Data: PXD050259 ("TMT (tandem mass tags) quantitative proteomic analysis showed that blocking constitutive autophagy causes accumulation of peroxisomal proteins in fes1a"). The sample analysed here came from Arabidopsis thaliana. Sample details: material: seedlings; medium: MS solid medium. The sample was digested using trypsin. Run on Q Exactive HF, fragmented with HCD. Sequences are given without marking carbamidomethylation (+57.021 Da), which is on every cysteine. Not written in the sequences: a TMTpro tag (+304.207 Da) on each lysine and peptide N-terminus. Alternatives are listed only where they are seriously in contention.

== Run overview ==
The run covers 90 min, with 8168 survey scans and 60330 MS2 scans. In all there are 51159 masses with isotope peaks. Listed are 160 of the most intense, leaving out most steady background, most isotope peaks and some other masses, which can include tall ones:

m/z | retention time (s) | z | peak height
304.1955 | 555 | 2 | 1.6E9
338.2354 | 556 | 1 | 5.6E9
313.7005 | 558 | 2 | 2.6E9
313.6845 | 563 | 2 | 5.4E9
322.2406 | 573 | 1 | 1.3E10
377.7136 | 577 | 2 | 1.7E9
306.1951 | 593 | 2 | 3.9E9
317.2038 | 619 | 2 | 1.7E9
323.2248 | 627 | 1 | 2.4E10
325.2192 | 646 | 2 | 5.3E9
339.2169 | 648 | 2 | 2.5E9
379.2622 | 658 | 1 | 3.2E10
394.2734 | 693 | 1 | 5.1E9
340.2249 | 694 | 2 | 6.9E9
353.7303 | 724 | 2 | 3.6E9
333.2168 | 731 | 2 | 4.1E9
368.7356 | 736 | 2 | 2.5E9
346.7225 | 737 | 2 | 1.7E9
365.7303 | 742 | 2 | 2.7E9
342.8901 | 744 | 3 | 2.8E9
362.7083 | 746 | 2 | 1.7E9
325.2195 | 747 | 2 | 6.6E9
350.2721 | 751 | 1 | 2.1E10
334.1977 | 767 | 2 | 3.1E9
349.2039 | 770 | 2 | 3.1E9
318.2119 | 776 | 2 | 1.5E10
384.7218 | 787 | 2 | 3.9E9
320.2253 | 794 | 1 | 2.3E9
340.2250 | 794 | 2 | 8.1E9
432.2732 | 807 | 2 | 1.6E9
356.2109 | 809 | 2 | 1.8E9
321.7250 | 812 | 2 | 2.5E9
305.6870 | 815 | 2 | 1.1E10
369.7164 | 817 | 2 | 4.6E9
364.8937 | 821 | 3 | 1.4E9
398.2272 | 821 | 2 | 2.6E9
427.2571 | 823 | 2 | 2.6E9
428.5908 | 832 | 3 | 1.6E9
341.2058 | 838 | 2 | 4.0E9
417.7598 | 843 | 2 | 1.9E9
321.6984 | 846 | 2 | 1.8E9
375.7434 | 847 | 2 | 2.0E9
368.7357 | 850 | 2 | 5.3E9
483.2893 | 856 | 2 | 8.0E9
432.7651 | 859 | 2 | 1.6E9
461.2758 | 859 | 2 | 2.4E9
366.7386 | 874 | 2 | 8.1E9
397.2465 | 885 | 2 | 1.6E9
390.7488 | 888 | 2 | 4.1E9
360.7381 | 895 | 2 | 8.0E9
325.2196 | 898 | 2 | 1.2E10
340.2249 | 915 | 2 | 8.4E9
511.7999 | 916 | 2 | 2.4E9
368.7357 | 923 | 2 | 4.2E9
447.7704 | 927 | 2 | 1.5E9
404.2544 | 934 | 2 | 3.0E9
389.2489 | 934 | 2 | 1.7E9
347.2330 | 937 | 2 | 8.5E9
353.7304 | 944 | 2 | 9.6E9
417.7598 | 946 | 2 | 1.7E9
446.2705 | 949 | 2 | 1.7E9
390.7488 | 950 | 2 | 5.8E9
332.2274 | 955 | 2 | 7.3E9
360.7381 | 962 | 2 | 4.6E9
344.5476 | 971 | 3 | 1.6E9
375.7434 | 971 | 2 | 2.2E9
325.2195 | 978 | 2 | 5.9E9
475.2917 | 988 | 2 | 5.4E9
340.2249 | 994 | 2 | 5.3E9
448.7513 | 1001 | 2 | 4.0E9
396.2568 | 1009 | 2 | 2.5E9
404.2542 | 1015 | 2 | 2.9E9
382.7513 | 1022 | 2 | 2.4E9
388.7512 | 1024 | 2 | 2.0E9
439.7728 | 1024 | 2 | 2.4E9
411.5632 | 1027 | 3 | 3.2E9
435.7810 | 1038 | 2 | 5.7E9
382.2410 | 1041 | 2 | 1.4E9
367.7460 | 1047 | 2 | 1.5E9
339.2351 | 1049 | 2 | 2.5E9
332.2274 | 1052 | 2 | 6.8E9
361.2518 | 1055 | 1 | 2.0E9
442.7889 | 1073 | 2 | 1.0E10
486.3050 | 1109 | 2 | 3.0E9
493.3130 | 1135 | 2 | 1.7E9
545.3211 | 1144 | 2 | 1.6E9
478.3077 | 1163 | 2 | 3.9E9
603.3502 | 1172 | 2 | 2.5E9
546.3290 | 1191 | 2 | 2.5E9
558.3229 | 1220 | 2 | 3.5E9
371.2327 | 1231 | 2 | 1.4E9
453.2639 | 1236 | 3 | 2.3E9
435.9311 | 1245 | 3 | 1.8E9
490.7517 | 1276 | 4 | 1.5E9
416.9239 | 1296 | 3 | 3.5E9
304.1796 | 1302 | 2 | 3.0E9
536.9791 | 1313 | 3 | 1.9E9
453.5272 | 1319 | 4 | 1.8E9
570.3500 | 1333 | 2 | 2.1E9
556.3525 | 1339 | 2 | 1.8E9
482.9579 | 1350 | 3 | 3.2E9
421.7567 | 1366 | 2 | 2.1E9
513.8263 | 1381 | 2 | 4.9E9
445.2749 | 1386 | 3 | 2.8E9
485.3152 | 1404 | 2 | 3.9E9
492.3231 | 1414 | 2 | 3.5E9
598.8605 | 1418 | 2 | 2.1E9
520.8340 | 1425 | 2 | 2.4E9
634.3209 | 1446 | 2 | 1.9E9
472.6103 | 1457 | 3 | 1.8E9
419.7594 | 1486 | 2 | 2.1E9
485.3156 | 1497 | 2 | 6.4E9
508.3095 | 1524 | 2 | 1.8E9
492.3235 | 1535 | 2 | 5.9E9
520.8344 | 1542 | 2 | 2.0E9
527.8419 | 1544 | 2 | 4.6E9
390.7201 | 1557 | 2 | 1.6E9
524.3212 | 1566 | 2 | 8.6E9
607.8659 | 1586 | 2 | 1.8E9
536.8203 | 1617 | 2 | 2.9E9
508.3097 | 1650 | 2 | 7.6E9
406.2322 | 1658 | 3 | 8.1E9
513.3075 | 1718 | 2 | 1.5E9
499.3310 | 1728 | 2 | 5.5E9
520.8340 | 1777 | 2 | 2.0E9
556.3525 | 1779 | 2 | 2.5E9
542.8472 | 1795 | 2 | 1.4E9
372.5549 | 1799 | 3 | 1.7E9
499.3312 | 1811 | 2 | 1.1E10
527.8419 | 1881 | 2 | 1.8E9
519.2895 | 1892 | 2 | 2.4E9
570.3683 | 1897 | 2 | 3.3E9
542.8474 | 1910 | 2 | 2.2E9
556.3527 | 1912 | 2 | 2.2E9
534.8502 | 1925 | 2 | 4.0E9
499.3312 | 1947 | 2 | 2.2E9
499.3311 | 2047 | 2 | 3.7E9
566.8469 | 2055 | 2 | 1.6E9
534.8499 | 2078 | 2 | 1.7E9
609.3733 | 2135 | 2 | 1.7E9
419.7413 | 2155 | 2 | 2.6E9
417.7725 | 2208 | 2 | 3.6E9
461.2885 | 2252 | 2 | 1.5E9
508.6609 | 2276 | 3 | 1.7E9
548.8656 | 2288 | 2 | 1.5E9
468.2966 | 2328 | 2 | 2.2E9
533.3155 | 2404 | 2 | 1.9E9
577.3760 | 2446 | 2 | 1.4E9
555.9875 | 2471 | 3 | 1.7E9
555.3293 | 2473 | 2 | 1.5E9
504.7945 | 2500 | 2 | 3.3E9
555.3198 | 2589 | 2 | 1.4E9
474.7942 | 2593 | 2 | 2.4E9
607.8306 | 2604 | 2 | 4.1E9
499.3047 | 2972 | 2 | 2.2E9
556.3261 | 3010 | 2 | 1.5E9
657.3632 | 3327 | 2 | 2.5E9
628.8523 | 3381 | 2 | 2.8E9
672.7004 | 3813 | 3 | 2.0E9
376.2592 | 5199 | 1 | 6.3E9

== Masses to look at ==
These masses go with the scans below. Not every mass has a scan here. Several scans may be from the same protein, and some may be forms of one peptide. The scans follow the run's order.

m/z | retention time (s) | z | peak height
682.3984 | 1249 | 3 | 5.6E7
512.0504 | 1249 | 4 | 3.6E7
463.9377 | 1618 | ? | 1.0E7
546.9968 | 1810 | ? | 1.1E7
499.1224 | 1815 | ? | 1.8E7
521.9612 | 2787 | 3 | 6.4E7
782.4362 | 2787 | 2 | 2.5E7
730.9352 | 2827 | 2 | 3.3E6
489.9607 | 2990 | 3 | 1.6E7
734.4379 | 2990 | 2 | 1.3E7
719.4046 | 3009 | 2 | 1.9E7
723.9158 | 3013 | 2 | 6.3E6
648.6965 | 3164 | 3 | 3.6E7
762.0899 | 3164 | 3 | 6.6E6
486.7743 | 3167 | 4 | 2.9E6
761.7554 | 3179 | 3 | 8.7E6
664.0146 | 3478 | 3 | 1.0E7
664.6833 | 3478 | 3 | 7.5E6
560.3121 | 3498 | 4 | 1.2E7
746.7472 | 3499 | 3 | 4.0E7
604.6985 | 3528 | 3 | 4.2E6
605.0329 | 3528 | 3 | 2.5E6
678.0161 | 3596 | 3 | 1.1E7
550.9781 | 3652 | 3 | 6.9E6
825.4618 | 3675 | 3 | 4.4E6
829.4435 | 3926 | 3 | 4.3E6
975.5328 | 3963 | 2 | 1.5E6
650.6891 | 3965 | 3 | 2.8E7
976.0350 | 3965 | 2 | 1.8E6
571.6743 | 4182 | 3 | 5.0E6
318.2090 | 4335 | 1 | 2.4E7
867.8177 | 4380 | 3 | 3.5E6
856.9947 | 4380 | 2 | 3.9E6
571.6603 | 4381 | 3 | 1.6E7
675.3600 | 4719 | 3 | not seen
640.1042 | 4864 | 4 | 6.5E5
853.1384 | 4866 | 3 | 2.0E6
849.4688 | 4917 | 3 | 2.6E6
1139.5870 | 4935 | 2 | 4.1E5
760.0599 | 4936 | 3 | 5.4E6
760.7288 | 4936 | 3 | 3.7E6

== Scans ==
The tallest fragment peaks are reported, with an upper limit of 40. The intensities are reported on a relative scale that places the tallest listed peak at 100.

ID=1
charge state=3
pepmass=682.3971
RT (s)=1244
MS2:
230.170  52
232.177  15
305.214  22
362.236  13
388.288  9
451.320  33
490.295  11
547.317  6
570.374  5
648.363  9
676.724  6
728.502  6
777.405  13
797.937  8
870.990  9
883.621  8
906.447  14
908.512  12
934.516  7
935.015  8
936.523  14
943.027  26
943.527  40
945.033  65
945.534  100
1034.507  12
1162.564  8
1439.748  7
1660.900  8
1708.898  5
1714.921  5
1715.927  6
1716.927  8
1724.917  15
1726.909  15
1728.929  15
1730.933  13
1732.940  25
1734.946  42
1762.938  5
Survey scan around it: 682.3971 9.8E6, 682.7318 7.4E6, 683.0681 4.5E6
Matched peaks: 451.320 y1 | 883.621 y2 | 570.374 y4++ | 362.236 b1 | 490.295 b2 | 547.317 b3 | 648.363 b4 | 777.405 b5 | 906.447 b6 | 1034.507 b7 | 1162.564 b8 | 797.937 b9++ | 676.724 parent-NH3+++ | 305.214 whole tag
Peptide call: GQGTEEQQKK (very high, 99%)
From: Peroxisomal acyl-coenzyme A oxidase 1 (ACX1, O65202)

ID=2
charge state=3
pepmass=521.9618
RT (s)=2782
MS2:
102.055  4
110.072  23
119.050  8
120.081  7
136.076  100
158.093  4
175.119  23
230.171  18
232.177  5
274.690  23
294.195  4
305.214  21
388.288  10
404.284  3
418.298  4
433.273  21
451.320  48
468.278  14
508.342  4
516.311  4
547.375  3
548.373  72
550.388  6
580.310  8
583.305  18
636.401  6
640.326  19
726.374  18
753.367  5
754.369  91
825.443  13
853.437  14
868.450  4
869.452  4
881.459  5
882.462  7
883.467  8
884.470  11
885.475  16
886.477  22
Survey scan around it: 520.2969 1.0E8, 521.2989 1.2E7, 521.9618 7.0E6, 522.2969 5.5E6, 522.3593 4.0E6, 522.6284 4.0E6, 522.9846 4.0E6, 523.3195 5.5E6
Matched peaks: 451.320 y1 | 548.373 y2 | 274.690 y2++ | 468.278 b1 | 583.305 b2 | 640.326 b3 | 754.369 b4 | 853.437 b5 | 726.374 a4 | 825.443 a5 | 136.076 imm Y | 305.214 whole tag
Peptide call: YDGNVYPK (very high, 99%)
From: Peroxisomal acyl-coenzyme A oxidase 1 (ACX1, O65202) (or a close relative)

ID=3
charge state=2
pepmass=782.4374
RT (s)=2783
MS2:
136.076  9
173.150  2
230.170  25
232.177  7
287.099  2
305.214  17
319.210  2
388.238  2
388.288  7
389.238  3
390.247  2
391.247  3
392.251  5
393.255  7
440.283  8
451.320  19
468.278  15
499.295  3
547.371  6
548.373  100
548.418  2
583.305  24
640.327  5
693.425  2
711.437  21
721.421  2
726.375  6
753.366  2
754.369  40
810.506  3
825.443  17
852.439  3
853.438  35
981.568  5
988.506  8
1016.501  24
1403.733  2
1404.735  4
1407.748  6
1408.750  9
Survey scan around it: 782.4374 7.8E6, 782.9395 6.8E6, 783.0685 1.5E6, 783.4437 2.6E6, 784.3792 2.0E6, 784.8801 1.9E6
The same neutral mass as scan 2, at another charge and at about the same time. The peaks in common include scan 2's b1, b2, b3, b4, b5, y1 and y2.
Matched peaks: 451.320 y1 | 548.373 y2 | 711.437 y3 | 810.506 y4 | 981.568 y6 | 468.278 b1 | 583.305 b2 | 640.327 b3 | 754.369 b4 | 853.438 b5 | 1016.501 b6 | 693.425 y3-H2O | 440.283 a1 | 726.375 a4 | 825.443 a5 | 988.506 a6 | 287.099 int. DGN | 136.076 imm Y | 305.214 whole tag
Peptide call: YDGNVYPK (very high, 99%)
From: Peroxisomal acyl-coenzyme A oxidase 1 (ACX1, O65202) (or a close relative)

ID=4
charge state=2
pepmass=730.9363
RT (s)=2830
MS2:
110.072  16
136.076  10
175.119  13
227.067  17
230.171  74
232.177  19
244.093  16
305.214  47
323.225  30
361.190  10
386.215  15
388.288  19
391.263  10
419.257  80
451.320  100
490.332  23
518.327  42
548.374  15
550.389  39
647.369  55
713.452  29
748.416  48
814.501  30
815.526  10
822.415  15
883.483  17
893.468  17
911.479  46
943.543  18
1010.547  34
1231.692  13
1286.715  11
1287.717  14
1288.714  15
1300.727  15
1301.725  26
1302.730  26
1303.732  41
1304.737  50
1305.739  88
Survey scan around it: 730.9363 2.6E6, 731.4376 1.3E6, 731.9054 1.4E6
Matched peaks: 451.320 y1 | 550.389 y2 | 713.452 y3 | 814.501 y4 | 943.543 y5 | 419.257 b1 | 518.327 b2 | 647.369 b3 | 748.416 b4 | 911.479 b5 | 1010.547 b6 | 893.468 b5-H2O | 391.263 a1 | 490.332 a2 | 883.483 a5 | 136.076 imm Y | 305.214 whole tag
Peptide call: NVETYVK (very high, 99%)
From: Phosphopantetheine adenylyltransferase (COAD, Q9ZPV8)

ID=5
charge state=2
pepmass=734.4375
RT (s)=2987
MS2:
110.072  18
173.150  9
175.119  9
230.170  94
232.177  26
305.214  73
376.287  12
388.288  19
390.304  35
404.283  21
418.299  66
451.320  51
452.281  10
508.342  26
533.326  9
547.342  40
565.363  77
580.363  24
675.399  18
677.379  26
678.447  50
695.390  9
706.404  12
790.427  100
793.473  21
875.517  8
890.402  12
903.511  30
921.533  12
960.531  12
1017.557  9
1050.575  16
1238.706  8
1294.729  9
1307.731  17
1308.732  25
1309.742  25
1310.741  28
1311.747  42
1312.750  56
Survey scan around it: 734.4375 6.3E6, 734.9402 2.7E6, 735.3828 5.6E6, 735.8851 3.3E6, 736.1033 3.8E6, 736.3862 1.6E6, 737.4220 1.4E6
Matched peaks: 451.320 y1 | 508.342 y2 | 565.363 y3 | 678.447 y4 | 793.473 y5 | 921.533 y6 | 1050.575 y7 | 418.299 b1 | 547.342 b2 | 675.399 b3 | 790.427 b4 | 903.511 b5 | 960.531 b6 | 1017.557 b7 | 390.304 a1 | 875.517 a5 | 305.214 whole tag
Peptide call: LEQDIGGK (very high, 99%)
From: Peroxisomal acyl-coenzyme A oxidase 1 (ACX1, O65202)

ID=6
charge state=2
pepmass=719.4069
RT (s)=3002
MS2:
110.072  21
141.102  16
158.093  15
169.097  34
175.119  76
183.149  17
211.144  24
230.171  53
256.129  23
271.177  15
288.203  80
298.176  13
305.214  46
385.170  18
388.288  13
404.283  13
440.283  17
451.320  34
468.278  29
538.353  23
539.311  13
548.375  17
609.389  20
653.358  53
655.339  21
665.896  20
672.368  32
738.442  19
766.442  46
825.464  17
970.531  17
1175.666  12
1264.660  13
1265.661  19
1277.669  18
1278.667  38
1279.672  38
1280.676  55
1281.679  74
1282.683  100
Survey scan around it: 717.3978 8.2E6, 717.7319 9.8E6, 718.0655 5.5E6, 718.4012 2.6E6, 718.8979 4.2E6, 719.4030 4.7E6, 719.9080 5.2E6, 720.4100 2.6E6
Matched peaks: 175.119 y1 | 288.203 y2 | 672.368 y6 | 970.531 y9 | 468.278 b1 | 539.311 b2 | 653.358 b3 | 766.442 b4 | 158.093 y1-NH3 | 271.177 y2-NH3 | 655.339 y6-NH3 | 440.283 a1 | 738.442 a4 | 256.129 int. PAS | 385.170 int. PASE | 305.214 whole tag
Peptide call: YANLPASEIR (very high, 99%)
From: Fatty-acid-binding protein 1 (FAP1, Q9M1X2)

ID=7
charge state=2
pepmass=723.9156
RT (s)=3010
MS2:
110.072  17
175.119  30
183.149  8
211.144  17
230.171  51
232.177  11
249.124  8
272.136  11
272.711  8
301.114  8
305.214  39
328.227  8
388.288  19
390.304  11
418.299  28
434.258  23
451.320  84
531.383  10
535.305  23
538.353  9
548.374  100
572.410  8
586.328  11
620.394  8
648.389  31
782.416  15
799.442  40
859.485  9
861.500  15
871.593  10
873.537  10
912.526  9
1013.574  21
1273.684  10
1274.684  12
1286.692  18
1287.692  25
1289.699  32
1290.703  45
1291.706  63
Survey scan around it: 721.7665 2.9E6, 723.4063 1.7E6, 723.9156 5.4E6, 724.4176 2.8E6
Matched peaks: 175.119 y1 | 799.442 y8 | 912.526 y9 | 1013.574 y10 | 434.258 b1 | 535.305 b2 | 648.389 b3 | 859.485 b6 | 272.136 y2-NH3 | 782.416 y8-NH3 | 620.394 a3 | 305.214 whole tag
Peptide call: ETLPGGLSVNR (very high, 99%)
From: Phosphopantetheine adenylyltransferase (COAD, Q9ZPV8)

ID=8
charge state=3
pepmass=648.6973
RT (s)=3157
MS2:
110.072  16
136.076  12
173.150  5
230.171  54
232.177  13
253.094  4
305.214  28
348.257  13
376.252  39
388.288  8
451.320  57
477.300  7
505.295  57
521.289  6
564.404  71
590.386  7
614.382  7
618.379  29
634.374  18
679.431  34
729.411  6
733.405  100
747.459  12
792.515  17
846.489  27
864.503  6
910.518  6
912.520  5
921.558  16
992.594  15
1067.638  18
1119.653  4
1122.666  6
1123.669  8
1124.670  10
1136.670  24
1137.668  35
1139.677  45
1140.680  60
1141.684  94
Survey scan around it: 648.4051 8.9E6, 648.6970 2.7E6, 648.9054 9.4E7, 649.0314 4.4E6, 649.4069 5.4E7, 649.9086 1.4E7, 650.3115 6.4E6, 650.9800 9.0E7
Matched peaks: 451.320 y1 | 614.382 y2 | 729.411 y3 | 521.289 b2 | 634.374 b3 | 747.459 b4 | 910.518 b5 | 110.072 imm H | 136.076 imm Y | 305.214 whole tag
Peptide call: DTLIYPAHDYK (high, 90%)
From: Persulfide dioxygenase ETHE1 homolog, mitochondrial (GLY3, Q9C8L4)

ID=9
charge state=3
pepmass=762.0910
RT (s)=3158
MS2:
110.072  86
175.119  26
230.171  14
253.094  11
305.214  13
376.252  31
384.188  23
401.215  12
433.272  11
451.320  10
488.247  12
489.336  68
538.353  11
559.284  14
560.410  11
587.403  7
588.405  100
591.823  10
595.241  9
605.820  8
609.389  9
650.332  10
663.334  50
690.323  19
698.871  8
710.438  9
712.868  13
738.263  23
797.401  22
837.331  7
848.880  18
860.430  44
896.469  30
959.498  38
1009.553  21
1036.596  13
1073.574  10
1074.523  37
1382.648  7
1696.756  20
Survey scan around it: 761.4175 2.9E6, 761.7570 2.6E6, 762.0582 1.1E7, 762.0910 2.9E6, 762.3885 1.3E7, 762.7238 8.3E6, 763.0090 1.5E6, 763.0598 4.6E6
Matched peaks: 451.320 y1 | 538.353 y2 | 609.389 y3 | 710.438 y4 | 1036.596 y7 | 650.332 b3 | 797.401 b4 | 896.469 b5 | 1009.553 b6 | 110.072 imm H | 305.214 whole tag
Peptide call: TDEFVIHTPTQTASK with an M+1 precursor (very high, 99%)
From: Peroxisomal acyl-coenzyme A oxidase 1 (ACX1, O65202)

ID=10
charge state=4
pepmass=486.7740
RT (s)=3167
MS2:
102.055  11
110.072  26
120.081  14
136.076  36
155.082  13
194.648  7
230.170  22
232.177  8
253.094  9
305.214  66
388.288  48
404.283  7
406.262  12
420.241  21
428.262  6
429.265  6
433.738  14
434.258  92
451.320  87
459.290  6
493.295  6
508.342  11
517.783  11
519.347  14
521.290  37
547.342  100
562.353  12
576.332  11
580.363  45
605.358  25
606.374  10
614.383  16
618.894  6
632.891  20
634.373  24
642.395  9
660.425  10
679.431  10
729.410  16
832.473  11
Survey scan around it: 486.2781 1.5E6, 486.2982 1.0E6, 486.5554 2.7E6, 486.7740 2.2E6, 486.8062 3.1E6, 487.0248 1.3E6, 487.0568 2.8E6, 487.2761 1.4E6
The same neutral mass as scan 8, in a different charge state and at about the same time. Recurring here: that scan's b2, b3, y1, y2 and y3.
Matched peaks: 451.320 y1 | 614.383 y2 | 729.410 y3 | 433.738 y4++ | 517.783 y6++ | 420.241 b1 | 521.290 b2 | 634.373 b3 | 493.295 a2 | 606.374 a3 | 110.072 imm H | 136.076 imm Y | 305.214 whole tag
Peptide call: DTLIYPAHDYK (very high, 99%)
From: Persulfide dioxygenase ETHE1 homolog, mitochondrial (GLY3, Q9C8L4)

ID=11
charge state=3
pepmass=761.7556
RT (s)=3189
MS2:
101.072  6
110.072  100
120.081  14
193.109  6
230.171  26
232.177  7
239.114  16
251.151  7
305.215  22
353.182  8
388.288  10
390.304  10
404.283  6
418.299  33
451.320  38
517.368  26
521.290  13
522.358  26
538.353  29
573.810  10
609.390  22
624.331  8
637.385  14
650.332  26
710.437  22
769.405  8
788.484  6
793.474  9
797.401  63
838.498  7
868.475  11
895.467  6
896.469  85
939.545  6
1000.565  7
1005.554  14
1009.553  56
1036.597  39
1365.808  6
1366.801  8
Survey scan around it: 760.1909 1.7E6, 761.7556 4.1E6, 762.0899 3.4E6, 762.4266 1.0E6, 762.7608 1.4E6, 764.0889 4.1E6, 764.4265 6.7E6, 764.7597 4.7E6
Matched peaks: 451.320 y1 | 538.353 y2 | 609.390 y3 | 710.437 y4 | 838.498 y5 | 939.545 y6 | 1036.597 y7 | 521.290 b2 | 650.332 b3 | 797.401 b4 | 896.469 b5 | 1009.553 b6 | 573.810 b7++ | 624.331 b8++ | 769.405 a4 | 868.475 a5 | 239.114 int. HT | 251.151 int. IH | 101.072 imm Q | 110.072 imm H | 120.081 imm F | 305.215 whole tag
Peptide call: TDEFVIHTPTQTASK (very high, 99%)
From: Peroxisomal acyl-coenzyme A oxidase 1 (ACX1, O65202)

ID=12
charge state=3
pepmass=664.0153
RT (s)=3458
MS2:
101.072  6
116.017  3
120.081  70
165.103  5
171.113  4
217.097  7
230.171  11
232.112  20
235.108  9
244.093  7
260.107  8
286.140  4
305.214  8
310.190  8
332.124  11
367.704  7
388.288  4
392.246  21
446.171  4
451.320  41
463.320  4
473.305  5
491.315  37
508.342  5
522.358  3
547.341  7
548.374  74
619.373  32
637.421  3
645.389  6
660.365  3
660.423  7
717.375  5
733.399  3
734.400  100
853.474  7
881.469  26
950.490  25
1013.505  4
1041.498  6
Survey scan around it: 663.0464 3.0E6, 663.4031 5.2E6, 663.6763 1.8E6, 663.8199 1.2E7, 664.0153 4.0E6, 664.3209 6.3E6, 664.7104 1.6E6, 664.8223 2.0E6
Matched peaks: 451.320 y1 | 637.421 y3 | 547.341 b2 | 660.423 b3 | 305.214 whole tag
Peptide call: LEIM[Oxidation]EPCCSVK (high, 90%)
From: Cysteine synthase, mitochondrial (OASC, Q43725) (or a close relative)

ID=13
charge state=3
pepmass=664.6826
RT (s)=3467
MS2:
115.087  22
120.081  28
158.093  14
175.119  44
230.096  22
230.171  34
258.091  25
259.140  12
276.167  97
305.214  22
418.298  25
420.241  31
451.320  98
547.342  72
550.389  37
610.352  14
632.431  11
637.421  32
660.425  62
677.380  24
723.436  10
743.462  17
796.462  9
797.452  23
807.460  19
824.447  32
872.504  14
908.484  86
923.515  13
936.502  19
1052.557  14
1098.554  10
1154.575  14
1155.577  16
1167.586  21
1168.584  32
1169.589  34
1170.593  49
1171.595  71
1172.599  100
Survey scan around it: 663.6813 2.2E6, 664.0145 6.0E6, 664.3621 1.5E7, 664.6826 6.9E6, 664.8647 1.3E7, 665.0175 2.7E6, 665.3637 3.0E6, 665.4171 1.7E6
Matched peaks: 451.320 y1 | 550.389 y2 | 637.421 y3 | 797.452 y4 | 418.298 b1 | 547.342 b2 | 660.425 b3 | 807.460 b4 | 936.502 b5 | 743.462 b4-CH4SO | 872.504 b5-CH4SO | 632.431 a3 | 305.214 whole tag
Peptide call: LEIM[Oxidation]EPCCSVK with an M+2 precursor (very high, 99%)
From: Cysteine synthase, mitochondrial (OASC, Q43725) (or a close relative)

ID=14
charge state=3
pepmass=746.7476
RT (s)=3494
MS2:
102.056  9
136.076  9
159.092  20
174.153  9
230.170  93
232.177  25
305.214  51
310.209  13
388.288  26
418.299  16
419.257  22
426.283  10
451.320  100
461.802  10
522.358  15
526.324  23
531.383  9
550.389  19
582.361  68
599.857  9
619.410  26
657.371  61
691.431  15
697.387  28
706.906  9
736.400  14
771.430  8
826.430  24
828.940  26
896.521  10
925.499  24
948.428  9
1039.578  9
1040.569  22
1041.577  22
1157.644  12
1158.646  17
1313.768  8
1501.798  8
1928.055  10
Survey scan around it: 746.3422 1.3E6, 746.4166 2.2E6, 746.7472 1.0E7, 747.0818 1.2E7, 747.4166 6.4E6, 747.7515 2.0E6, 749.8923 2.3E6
Matched peaks: 451.320 y1 | 582.361 y2 | 697.387 y3 | 826.430 y4 | 925.499 y5 | 419.257 b1 | 426.283 b2++ | 461.802 b3++ | 526.324 b4++ | 599.857 b5++ | 657.371 b6++ | 706.906 b7++ | 771.430 b8++ | 828.940 b9++ | 102.056 imm E | 305.214 whole tag
Peptide call: NKAEFDVEDMK (very high, 99%)
From: Peroxisomal acyl-coenzyme A oxidase 1 (ACX1, O65202)

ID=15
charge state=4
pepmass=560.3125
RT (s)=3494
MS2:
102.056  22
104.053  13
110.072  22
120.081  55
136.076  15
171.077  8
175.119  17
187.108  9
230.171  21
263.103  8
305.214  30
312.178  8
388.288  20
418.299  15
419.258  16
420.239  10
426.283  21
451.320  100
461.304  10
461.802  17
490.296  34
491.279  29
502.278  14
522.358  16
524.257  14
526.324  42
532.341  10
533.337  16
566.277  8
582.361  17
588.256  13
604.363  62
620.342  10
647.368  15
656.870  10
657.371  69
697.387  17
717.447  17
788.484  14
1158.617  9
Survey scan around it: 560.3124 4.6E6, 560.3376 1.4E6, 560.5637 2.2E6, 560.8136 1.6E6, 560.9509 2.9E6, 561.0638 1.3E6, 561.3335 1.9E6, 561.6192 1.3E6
The same neutral mass as scan 14, in a different charge state and at about the same time. Recurring here: that scan's b1, b2++, b3++, b4++, b6++, y1, y2 and y3.
Matched peaks: 451.320 y1 | 582.361 y2 | 697.387 y3 | 419.258 b1 | 426.283 b2++ | 461.802 b3++ | 526.324 b4++ | 657.371 b6++ | 263.103 int. FD | 102.056 imm E | 104.053 imm M | 120.081 imm F | 305.214 whole tag
Peptide call: NKAEFDVEDMK (very high, 99%)
From: Peroxisomal acyl-coenzyme A oxidase 1 (ACX1, O65202)

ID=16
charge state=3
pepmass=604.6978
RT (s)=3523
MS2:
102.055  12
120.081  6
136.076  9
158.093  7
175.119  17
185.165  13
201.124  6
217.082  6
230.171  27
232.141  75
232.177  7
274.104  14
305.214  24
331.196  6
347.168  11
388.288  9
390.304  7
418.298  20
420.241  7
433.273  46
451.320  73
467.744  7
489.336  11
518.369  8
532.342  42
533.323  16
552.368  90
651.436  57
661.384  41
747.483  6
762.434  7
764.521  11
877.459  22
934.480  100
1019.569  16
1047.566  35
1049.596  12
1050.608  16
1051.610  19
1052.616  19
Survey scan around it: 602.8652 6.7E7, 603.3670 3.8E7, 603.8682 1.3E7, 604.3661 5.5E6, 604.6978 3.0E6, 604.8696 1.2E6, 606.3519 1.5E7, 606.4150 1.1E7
Matched peaks: 451.320 y1 | 552.368 y2 | 651.436 y3 | 764.521 y4 | 433.273 b1 | 532.342 b2 | 661.384 b3 | 762.434 b4 | 877.459 b5 | 934.480 b6 | 1047.566 b7 | 1019.569 a7 | 201.124 int. VT | 217.082 int. TD | 274.104 int. TDG | 102.055 imm E | 305.214 whole tag
Peptide call: QVETDGLIVTK with an M+1 precursor (very high, 99%)
From: Chaperone protein dnaJ 13 (ATJ13, Q39079)

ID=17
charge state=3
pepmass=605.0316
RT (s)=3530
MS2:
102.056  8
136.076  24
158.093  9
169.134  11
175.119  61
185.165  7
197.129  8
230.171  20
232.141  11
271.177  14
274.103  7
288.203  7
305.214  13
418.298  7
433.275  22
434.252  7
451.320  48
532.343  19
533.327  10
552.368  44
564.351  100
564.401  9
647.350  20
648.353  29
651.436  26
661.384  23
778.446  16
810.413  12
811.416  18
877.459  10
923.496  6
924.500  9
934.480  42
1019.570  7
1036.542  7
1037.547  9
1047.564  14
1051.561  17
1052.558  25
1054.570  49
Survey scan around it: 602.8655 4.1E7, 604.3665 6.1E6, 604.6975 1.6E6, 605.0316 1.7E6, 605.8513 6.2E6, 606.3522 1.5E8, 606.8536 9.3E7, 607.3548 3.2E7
Matched peaks: 451.320 y1 | 552.368 y2 | 651.436 y3 | 433.275 b1 | 532.343 b2 | 661.384 b3 | 877.459 b5 | 934.480 b6 | 1047.564 b7 | 1019.570 a7 | 274.103 int. TDG | 102.056 imm E | 305.214 whole tag
Peptide call: QVETDGLIVTK with an M+2 precursor (very high, 99%)
From: Chaperone protein dnaJ 13 (ATJ13, Q39079)

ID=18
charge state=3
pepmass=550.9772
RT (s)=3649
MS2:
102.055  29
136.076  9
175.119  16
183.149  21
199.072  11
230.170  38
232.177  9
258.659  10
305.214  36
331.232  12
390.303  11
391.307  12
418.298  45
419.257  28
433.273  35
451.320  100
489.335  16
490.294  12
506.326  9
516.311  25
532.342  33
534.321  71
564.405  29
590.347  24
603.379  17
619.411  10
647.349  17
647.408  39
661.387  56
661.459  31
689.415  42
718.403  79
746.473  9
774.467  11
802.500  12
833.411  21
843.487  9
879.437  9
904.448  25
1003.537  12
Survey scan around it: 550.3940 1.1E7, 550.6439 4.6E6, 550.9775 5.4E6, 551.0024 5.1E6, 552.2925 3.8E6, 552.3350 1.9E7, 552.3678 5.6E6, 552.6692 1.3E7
Matched peaks: 175.119 y1 | 647.349 y6 | 833.411 y8 | 904.448 y9 | 433.273 b1 | 534.321 b2 | 647.408 b3 | 746.473 b4 | 516.311 b2-H2O | 506.326 a2 | 619.411 a3 | 305.214 whole tag
Peptide call: QTIVADASNALSR with an M+1 precursor (very high, 99%)
From: Peroxisomal acyl-coenzyme A oxidase 1 (ACX1, O65202)

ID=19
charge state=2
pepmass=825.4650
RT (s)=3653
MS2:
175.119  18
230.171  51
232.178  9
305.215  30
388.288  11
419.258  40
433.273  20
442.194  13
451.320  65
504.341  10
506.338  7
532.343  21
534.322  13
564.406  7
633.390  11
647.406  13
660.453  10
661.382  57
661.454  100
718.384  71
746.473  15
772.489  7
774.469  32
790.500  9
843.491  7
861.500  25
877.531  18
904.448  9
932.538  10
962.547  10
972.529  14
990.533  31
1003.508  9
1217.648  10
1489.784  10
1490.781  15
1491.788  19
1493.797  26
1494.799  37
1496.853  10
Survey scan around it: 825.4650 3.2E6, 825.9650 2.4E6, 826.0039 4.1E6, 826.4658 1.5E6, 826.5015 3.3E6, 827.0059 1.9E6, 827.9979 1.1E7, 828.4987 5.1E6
Matched peaks: 175.119 y1 | 718.384 y7 | 904.448 y9 | 1003.508 y10 | 1217.648 y12 | 433.273 b1 | 534.322 b2 | 647.406 b3 | 746.473 b4 | 932.538 b6 | 305.215 whole tag
Peptide call: QTIVADASNALSR (very high, 99%)
From: Peroxisomal acyl-coenzyme A oxidase 1 (ACX1, O65202)
Looks chimeric with: NLELSEPIK, charge 2, m/z 826.00; its peaks: 451.320 y1 | 532.343 b2 | 564.406 y2 | 661.382 b3 | 661.454 y3 | 774.469 b4 | 790.500 y4 | 861.500 b5 | 877.531 y5

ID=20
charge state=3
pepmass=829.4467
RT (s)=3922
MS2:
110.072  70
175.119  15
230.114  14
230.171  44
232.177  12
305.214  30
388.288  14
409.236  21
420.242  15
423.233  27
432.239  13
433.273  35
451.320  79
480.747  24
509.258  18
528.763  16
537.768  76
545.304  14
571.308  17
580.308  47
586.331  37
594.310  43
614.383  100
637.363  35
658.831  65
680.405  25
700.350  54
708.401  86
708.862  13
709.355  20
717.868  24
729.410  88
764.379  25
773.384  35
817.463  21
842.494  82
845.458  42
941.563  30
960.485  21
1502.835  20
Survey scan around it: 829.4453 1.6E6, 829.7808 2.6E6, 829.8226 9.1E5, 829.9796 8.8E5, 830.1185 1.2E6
Matched peaks: 451.320 y1 | 614.383 y2 | 729.410 y3 | 842.494 y4 | 941.563 y5 | 433.273 b1 | 637.363 b3 | 708.401 b4 | 845.458 b5 | 423.233 b5++ | 960.485 b6 | 480.747 b6++ | 509.258 b7++ | 537.768 b8++ | 594.310 b9++ | 658.831 b10++ | 709.355 b11++ | 773.384 b12++ | 528.763 b8-H2O++ | 700.350 b11-H2O++ | 764.379 b12-H2O++ | 680.405 a4 | 817.463 a5 | 230.114 int. TQ | 110.072 imm H | 305.214 whole tag
Peptide call: QFGAHN[Deamidated]GGIETQVIDYK (very high, 99%)
From: Peroxisomal acyl-coenzyme A oxidase 1 (ACX1, O65202)

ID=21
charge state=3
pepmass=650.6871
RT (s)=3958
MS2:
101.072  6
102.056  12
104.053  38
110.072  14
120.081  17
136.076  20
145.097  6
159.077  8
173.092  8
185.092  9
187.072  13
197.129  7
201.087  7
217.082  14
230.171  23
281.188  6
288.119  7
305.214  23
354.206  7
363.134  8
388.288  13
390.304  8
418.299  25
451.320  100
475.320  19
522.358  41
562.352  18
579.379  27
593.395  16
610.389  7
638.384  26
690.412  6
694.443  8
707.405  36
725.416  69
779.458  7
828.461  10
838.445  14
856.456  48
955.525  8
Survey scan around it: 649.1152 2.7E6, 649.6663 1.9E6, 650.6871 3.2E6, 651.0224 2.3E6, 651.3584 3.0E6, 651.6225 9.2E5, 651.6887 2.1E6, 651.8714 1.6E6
Matched peaks: 451.320 y1 | 579.379 y2 | 779.458 y4 | 418.299 b1 | 475.320 b2 | 638.384 b3 | 725.416 b4 | 856.456 b5 | 955.525 b6 | 562.352 y2-NH3 | 690.412 y3-H2O | 707.405 b4-H2O | 838.445 b5-H2O | 390.304 a1 | 610.389 a3 | 828.461 a5 | 159.077 int. DA-CO | 173.092 int. AE-CO | 187.072 int. DA | 201.087 int. AE | 217.082 int. TD | 288.119 int. TDA | 101.072 imm Q | 102.056 imm E | 104.053 imm M | 136.076 imm Y | 305.214 whole tag
Peptide call: IGYSMVTDAEQK (very high, 99%)
From: Cysteine synthase, mitochondrial (OASC, Q43725)

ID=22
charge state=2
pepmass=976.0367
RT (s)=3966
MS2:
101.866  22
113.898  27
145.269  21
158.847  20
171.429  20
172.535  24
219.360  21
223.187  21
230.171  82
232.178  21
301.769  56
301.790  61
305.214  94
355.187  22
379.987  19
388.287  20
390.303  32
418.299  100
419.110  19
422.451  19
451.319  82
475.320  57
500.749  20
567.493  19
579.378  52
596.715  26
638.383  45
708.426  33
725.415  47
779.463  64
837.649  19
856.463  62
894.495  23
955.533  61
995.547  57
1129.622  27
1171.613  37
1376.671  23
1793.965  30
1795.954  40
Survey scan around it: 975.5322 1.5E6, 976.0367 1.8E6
Matched peaks: 451.319 y1 | 579.378 y2 | 708.426 y3 | 779.463 y4 | 894.495 y5 | 995.547 y6 | 418.299 b1 | 475.320 b2 | 638.383 b3 | 725.415 b4 | 856.463 b5 | 955.533 b6 | 1171.613 b8 | 390.303 a1 | 305.214 whole tag
Peptide call: IGYSMVTDAEQK with an M+1 precursor (very high, 99%)
From: Cysteine synthase, mitochondrial (OASC, Q43725)

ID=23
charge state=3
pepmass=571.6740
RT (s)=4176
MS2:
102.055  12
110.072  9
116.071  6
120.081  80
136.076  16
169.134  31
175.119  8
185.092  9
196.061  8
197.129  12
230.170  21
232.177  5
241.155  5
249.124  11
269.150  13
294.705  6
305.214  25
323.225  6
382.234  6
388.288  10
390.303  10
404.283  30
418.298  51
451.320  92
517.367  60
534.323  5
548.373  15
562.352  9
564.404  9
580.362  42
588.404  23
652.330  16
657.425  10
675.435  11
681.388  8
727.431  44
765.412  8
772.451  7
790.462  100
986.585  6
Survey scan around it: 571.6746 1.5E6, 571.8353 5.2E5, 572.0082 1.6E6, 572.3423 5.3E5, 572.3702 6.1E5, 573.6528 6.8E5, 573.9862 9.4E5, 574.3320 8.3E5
Matched peaks: 451.320 y1 | 580.362 y2 | 727.431 y3 | 418.298 b1 | 517.367 b2 | 588.404 b3 | 675.435 b4 | 790.462 b5 | 986.585 b7 | 562.352 y2-H2O | 657.425 b4-H2O | 772.451 b5-H2O | 390.303 a1 | 169.134 int. PV-CO | 197.129 int. PV | 102.055 imm E | 120.081 imm F | 305.214 whole tag
Peptide call: LVASDPVFEK (very high, 99%)
From: Peroxisomal acyl-coenzyme A oxidase 1 (ACX1, O65202)

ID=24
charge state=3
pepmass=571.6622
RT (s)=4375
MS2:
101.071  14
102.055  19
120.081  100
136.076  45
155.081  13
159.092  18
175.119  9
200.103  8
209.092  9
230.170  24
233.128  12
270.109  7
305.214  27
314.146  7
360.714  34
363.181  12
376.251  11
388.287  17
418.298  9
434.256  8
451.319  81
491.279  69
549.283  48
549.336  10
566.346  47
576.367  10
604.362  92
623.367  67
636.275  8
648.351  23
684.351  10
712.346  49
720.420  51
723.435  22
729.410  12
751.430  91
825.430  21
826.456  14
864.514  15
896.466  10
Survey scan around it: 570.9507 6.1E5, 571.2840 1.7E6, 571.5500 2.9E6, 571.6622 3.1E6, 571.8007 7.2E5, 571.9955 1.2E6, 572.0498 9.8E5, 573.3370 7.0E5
Matched peaks: 451.319 y1 | 566.346 y2 | 623.367 y3 | 720.420 y4 | 360.714 y4++ | 376.251 b1 | 491.279 b2 | 604.362 b3 | 751.430 b4 | 864.514 b5 | 576.367 a3 | 723.435 a4 | 155.081 int. PG | 270.109 int. PGD | 102.055 imm E | 120.081 imm F | 305.214 whole tag
Peptide call: ADLFLEPGDK (very high, 99%)
From: Persulfide dioxygenase ETHE1 homolog, mitochondrial (GLY3, Q9C8L4)
Looks chimeric with: EDYLAQNAFTPYDK, charge 4, m/z 571.55; its peaks: 549.283 b2 | 712.346 b3 | 729.410 y3 | 825.430 b4 | 896.466 b5

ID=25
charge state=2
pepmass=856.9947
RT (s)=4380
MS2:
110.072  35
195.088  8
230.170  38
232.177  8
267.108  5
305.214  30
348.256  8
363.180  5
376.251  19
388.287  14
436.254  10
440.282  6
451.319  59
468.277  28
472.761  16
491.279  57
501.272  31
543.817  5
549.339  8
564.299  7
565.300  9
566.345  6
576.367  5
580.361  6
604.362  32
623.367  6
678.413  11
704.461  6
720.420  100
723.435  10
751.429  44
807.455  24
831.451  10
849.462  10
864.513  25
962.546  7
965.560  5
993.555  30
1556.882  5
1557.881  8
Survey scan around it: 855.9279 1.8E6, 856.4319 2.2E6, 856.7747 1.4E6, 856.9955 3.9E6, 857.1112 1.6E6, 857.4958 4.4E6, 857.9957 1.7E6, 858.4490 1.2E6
Same neutral mass as scan 24, at another charge and at about the same time. The peaks in common include scan 24's b2, b3, b4, b5, y1, y2, y3 and y4.
Matched peaks: 451.319 y1 | 566.345 y2 | 623.367 y3 | 720.420 y4 | 849.462 y5 | 962.546 y6 | 376.251 b1 | 491.279 b2 | 604.362 b3 | 751.429 b4 | 864.513 b5 | 993.555 b6 | 831.451 y5-H2O | 348.256 a1 | 576.367 a3 | 723.435 a4 | 965.560 a6 | 305.214 whole tag
Peptide call: ADLFLEPGDK (high, 90%)
From: Persulfide dioxygenase ETHE1 homolog, mitochondrial (GLY3, Q9C8L4)

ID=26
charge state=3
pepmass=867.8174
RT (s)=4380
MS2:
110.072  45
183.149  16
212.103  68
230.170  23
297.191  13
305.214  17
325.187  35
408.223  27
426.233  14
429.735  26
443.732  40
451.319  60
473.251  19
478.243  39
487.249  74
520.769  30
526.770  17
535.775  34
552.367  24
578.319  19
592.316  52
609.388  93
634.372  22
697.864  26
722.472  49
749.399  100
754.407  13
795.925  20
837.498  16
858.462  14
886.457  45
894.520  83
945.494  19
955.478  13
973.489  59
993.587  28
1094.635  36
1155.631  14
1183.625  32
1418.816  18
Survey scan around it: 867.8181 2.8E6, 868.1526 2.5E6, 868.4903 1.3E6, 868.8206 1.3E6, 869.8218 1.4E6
Matched peaks: 451.319 y1 | 552.367 y2 | 609.388 y3 | 722.472 y4 | 837.498 y5 | 894.520 y6 | 993.587 y7 | 1094.635 y8 | 1418.816 y11 | 634.372 b3 | 749.399 b4 | 886.457 b5 | 443.732 b5++ | 973.489 b6 | 487.249 b6++ | 535.775 b7++ | 1183.625 b8 | 592.316 b8++ | 697.864 b10++ | 754.407 b11++ | 955.478 b6-H2O | 478.243 b6-H2O++ | 526.770 b7-H2O++ | 795.925 b12-H2O++ | 858.462 a5 | 945.494 a6 | 1155.631 a8 | 212.103 int. PN | 325.187 int. LPN | 426.233 int. PNIT | 110.072 imm H | 305.214 whole tag
Peptide call: SLEDHSPLPNITVGDIGTK (very high, 99%)
From: Peroxisomal acyl-coenzyme A oxidase 1 (ACX1, O65202)

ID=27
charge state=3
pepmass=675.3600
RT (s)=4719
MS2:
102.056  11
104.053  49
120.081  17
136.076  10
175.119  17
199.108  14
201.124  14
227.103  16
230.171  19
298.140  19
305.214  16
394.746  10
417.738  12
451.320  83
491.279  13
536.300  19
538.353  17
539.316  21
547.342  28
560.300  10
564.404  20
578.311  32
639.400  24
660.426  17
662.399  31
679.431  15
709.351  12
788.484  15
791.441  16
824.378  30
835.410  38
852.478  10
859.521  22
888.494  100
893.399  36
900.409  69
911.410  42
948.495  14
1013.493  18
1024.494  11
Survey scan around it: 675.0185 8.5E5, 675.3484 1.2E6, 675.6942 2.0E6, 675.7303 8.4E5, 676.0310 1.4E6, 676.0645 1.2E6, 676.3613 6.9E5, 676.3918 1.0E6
Matched peaks: 451.320 y1 | 564.404 y2 | 679.431 y3 | 539.316 b2 | 900.409 b5 | 1013.493 b6 | 662.399 y3-NH3 | 102.056 imm E | 104.053 imm M | 120.081 imm F | 305.214 whole tag
Peptide call: SFMDDLMEADIK with an M+1 precursor (high, 90%)
From: Fatty-acid-binding protein 1 (FAP1, Q9M1X2)

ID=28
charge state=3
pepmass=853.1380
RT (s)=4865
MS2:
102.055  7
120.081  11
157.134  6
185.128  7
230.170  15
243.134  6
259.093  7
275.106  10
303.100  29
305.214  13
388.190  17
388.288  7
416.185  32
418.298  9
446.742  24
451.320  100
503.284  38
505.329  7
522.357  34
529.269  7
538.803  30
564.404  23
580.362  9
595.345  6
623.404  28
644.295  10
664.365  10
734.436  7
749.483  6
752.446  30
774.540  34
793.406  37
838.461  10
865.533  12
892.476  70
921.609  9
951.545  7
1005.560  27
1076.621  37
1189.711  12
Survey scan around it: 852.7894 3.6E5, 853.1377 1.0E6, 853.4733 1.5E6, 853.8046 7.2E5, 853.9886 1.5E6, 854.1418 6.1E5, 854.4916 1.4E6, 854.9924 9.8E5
Matched peaks: 451.320 y1 | 522.357 y2 | 623.404 y3 | 752.446 y4 | 865.533 y5 | 418.298 b1 | 664.365 b3 | 793.406 b4 | 892.476 b5 | 1005.560 b6 | 505.329 y2-NH3 | 734.436 y4-H2O | 157.134 int. IA-CO | 185.128 int. IA | 243.134 int. IE | 259.093 int. EE | 102.055 imm E | 305.214 whole tag
Peptide call: IMDEVIAISSEEAIETAK (very high, 99%)
From: Cysteine synthase, mitochondrial (OASC, Q43725)

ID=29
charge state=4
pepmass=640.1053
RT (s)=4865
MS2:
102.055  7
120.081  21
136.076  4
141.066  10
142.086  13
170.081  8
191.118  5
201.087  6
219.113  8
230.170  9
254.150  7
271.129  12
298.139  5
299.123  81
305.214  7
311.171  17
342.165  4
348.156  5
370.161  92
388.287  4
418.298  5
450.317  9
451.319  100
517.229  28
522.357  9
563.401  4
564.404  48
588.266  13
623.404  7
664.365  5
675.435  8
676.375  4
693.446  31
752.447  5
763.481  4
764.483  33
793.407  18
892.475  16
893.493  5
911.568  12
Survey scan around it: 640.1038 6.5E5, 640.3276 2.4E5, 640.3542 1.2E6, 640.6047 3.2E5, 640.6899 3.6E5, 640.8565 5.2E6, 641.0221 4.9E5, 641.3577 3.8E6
The same neutral mass as scan 28, in a different charge state and at about the same time. The peaks in common include scan 28's b1, b3, b4, b5, y1, y2, y3 and y4.
Matched peaks: 451.319 y1 | 522.357 y2 | 623.404 y3 | 752.447 y4 | 418.298 b1 | 664.365 b3 | 793.407 b4 | 892.475 b5 | 102.055 imm E | 305.214 whole tag
Peptide call: IMDEVIAISSEEAIETAK (high, 90%)
From: Cysteine synthase, mitochondrial (OASC, Q43725)

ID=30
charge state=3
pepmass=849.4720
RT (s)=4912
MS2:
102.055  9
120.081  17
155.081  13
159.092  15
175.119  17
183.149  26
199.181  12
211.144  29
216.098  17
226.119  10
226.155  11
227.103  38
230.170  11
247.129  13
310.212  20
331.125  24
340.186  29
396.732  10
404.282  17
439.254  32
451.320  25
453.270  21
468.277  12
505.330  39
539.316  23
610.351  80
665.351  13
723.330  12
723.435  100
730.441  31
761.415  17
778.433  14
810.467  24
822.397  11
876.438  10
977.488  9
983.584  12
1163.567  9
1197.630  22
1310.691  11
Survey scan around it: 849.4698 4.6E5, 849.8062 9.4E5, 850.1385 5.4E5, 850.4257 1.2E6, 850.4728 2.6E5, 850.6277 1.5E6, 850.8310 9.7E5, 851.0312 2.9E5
Matched peaks: -
Peptide call: unidentified

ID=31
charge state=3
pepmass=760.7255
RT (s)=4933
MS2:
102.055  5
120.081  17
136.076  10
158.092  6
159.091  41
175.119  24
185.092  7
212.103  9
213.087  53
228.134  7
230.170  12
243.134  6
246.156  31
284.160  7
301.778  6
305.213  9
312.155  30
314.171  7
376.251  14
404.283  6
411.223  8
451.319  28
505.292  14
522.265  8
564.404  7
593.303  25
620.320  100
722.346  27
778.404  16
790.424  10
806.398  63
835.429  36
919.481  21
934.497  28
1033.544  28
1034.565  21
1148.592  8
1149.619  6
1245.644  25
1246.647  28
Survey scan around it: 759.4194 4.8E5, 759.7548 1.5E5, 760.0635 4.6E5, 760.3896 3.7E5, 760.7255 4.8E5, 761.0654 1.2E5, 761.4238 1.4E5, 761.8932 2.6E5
Matched peaks: 175.119 y1 | 246.156 y2 | 522.265 y4 | 593.303 y5 | 722.346 y6 | 835.429 y7 | 934.497 y8 | 1148.592 y10 | 1245.644 y11 | 376.251 b1 | 505.292 b2 | 620.320 b3 | 806.398 b4 | 919.481 b5 | 158.092 y1-NH3 | 778.404 a4 | 185.092 int. N[Deamidated]P-CO | 213.087 int. N[Deamidated]P | 243.134 int. LE | 312.155 int. PDV | 314.171 int. DVV | 411.223 int. PDVV | 102.055 imm E | 120.081 imm F | 159.091 imm W | 305.213 whole tag | 1246.647 y11 13C
Peptide call: AEDWLN[Deamidated]PDVVLEAFEAR with an M+1 precursor (low, 50%); else AEDWLNPDVVLEAFEAR with an M+2 precursor (low, 40%)
The extra dalton could be deamidation or an isotope peak.
From: Peroxisomal acyl-coenzyme A oxidase 1 (ACX1, O65202)

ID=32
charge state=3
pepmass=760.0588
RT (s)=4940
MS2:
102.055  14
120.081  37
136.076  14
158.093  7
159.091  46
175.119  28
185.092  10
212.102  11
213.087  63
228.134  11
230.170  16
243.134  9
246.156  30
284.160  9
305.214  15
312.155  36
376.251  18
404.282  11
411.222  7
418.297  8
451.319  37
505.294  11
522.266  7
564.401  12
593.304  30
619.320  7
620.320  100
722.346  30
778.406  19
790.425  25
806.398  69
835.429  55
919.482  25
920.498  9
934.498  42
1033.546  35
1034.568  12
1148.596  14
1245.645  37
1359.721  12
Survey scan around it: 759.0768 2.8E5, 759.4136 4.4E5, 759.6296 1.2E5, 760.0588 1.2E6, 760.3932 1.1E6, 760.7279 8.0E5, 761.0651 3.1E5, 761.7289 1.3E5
Matched peaks: 175.119 y1 | 246.156 y2 | 522.266 y4 | 593.304 y5 | 722.346 y6 | 835.429 y7 | 934.498 y8 | 1148.596 y10 | 1245.645 y11 | 376.251 b1 | 505.294 b2 | 620.320 b3 | 806.398 b4 | 919.482 b5 | 158.093 y1-NH3 | 778.406 a4 | 185.092 int. PD-CO | 212.102 int. NP | 213.087 int. PD | 228.134 int. LN | 243.134 int. LE | 312.155 int. PDV | 411.222 int. PDVV | 102.055 imm E | 120.081 imm F | 159.091 imm W | 305.214 whole tag
Peptide call: AEDWLNPDVVLEAFEAR (very high, 99%)
From: Peroxisomal acyl-coenzyme A oxidase 1 (ACX1, O65202)

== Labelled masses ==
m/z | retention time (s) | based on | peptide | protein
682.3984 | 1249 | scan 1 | GQGTEEQQKK | ACX1
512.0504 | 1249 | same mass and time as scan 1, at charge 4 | GQGTEEQQKK | ACX1
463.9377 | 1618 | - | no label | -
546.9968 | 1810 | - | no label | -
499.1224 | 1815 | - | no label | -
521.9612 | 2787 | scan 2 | YDGNVYPK | ACX1 (or a close relative)
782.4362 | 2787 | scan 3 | YDGNVYPK | ACX1 (or a close relative)
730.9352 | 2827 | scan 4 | NVETYVK | COAD
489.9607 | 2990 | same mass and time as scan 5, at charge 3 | LEQDIGGK | ACX1
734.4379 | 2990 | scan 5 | LEQDIGGK | ACX1
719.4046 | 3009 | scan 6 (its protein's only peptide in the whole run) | YANLPASEIR | FAP1 (rests on one peptide)
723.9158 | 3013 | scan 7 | ETLPGGLSVNR | COAD
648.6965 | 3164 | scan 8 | DTLIYPAHDYK | GLY3
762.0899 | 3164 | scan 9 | TDEFVIHTPTQTASK with an M+1 precursor | ACX1
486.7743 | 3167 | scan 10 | DTLIYPAHDYK | GLY3
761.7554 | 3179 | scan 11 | TDEFVIHTPTQTASK | ACX1
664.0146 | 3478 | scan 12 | LEIM[Oxidation]EPCCSVK | OASC (or a close relative)
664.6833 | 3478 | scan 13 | LEIM[Oxidation]EPCCSVK with an M+2 precursor | OASC (or a close relative)
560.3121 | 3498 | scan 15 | NKAEFDVEDMK | ACX1
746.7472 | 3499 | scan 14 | NKAEFDVEDMK | ACX1
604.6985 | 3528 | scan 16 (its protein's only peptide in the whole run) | QVETDGLIVTK with an M+1 precursor | ATJ13 (rests on one peptide)
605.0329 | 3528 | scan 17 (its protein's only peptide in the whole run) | QVETDGLIVTK with an M+2 precursor | ATJ13 (rests on one peptide)
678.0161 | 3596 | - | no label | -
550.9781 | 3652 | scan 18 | QTIVADASNALSR with an M+1 precursor | ACX1
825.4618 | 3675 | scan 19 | QTIVADASNALSR | ACX1
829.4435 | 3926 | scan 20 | QFGAHN[Deamidated]GGIETQVIDYK | ACX1
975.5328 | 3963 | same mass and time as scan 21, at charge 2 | IGYSMVTDAEQK | OASC
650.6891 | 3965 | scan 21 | IGYSMVTDAEQK | OASC
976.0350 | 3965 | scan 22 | IGYSMVTDAEQK with an M+1 precursor | OASC
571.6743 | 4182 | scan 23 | LVASDPVFEK | ACX1
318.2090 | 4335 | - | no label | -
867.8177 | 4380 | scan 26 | SLEDHSPLPNITVGDIGTK | ACX1
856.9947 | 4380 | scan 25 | ADLFLEPGDK | GLY3
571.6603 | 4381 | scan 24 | ADLFLEPGDK | GLY3
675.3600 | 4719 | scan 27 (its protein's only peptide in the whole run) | SFMDDLMEADIK with an M+1 precursor | FAP1 (rests on one peptide)
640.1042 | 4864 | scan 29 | IMDEVIAISSEEAIETAK | OASC
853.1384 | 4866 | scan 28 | IMDEVIAISSEEAIETAK | OASC
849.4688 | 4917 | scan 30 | no label | -
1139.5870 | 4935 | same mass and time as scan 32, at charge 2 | AEDWLNPDVVLEAFEAR | ACX1
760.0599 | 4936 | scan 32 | AEDWLNPDVVLEAFEAR | ACX1
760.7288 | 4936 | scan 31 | AEDWLN[Deamidated]PDVVLEAFEAR with an M+1 precursor (uncertain) | ACX1

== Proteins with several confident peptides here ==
- Scans 1, 2, 3, 5, 9, 11, 14, 15, 18, 19, 20, 23, 26, 31 and 32: 10 peptides of Peroxisomal acyl-coenzyme A oxidase 1 (ACX1, O65202). These scans cover residues 12-22, 41-50, 112-121, 159-173, 210-228, 286-298, 312-328, 474-490, 539-546 and 621-628 of its 664 residues. 1 of the peptides could also come from a close relative.
- Scans 4 and 7: 2 peptides of Phosphopantetheine adenylyltransferase (COAD, Q9ZPV8). These scans cover residues 74-80 and 114-124 of its 176 residues.
- Scans 6 and 27: 2 peptides of Fatty-acid-binding protein 1 (FAP1, Q9M1X2). These scans cover residues 135-144 and 148-159 of its 279 residues.
- Scans 8, 10, 24 and 25: 2 peptides of Persulfide dioxygenase ETHE1 homolog, mitochondrial (GLY3, Q9C8L4). These scans cover residues 141-150 and 225-235 of its 294 residues.
- Scans 12, 13, 21, 22, 28 and 29: 3 peptides of Cysteine synthase, mitochondrial (OASC, Q43725). These scans cover residues 144-154, 157-168 and 347-364 of its 430 residues. 1 of the peptides could also come from a close relative.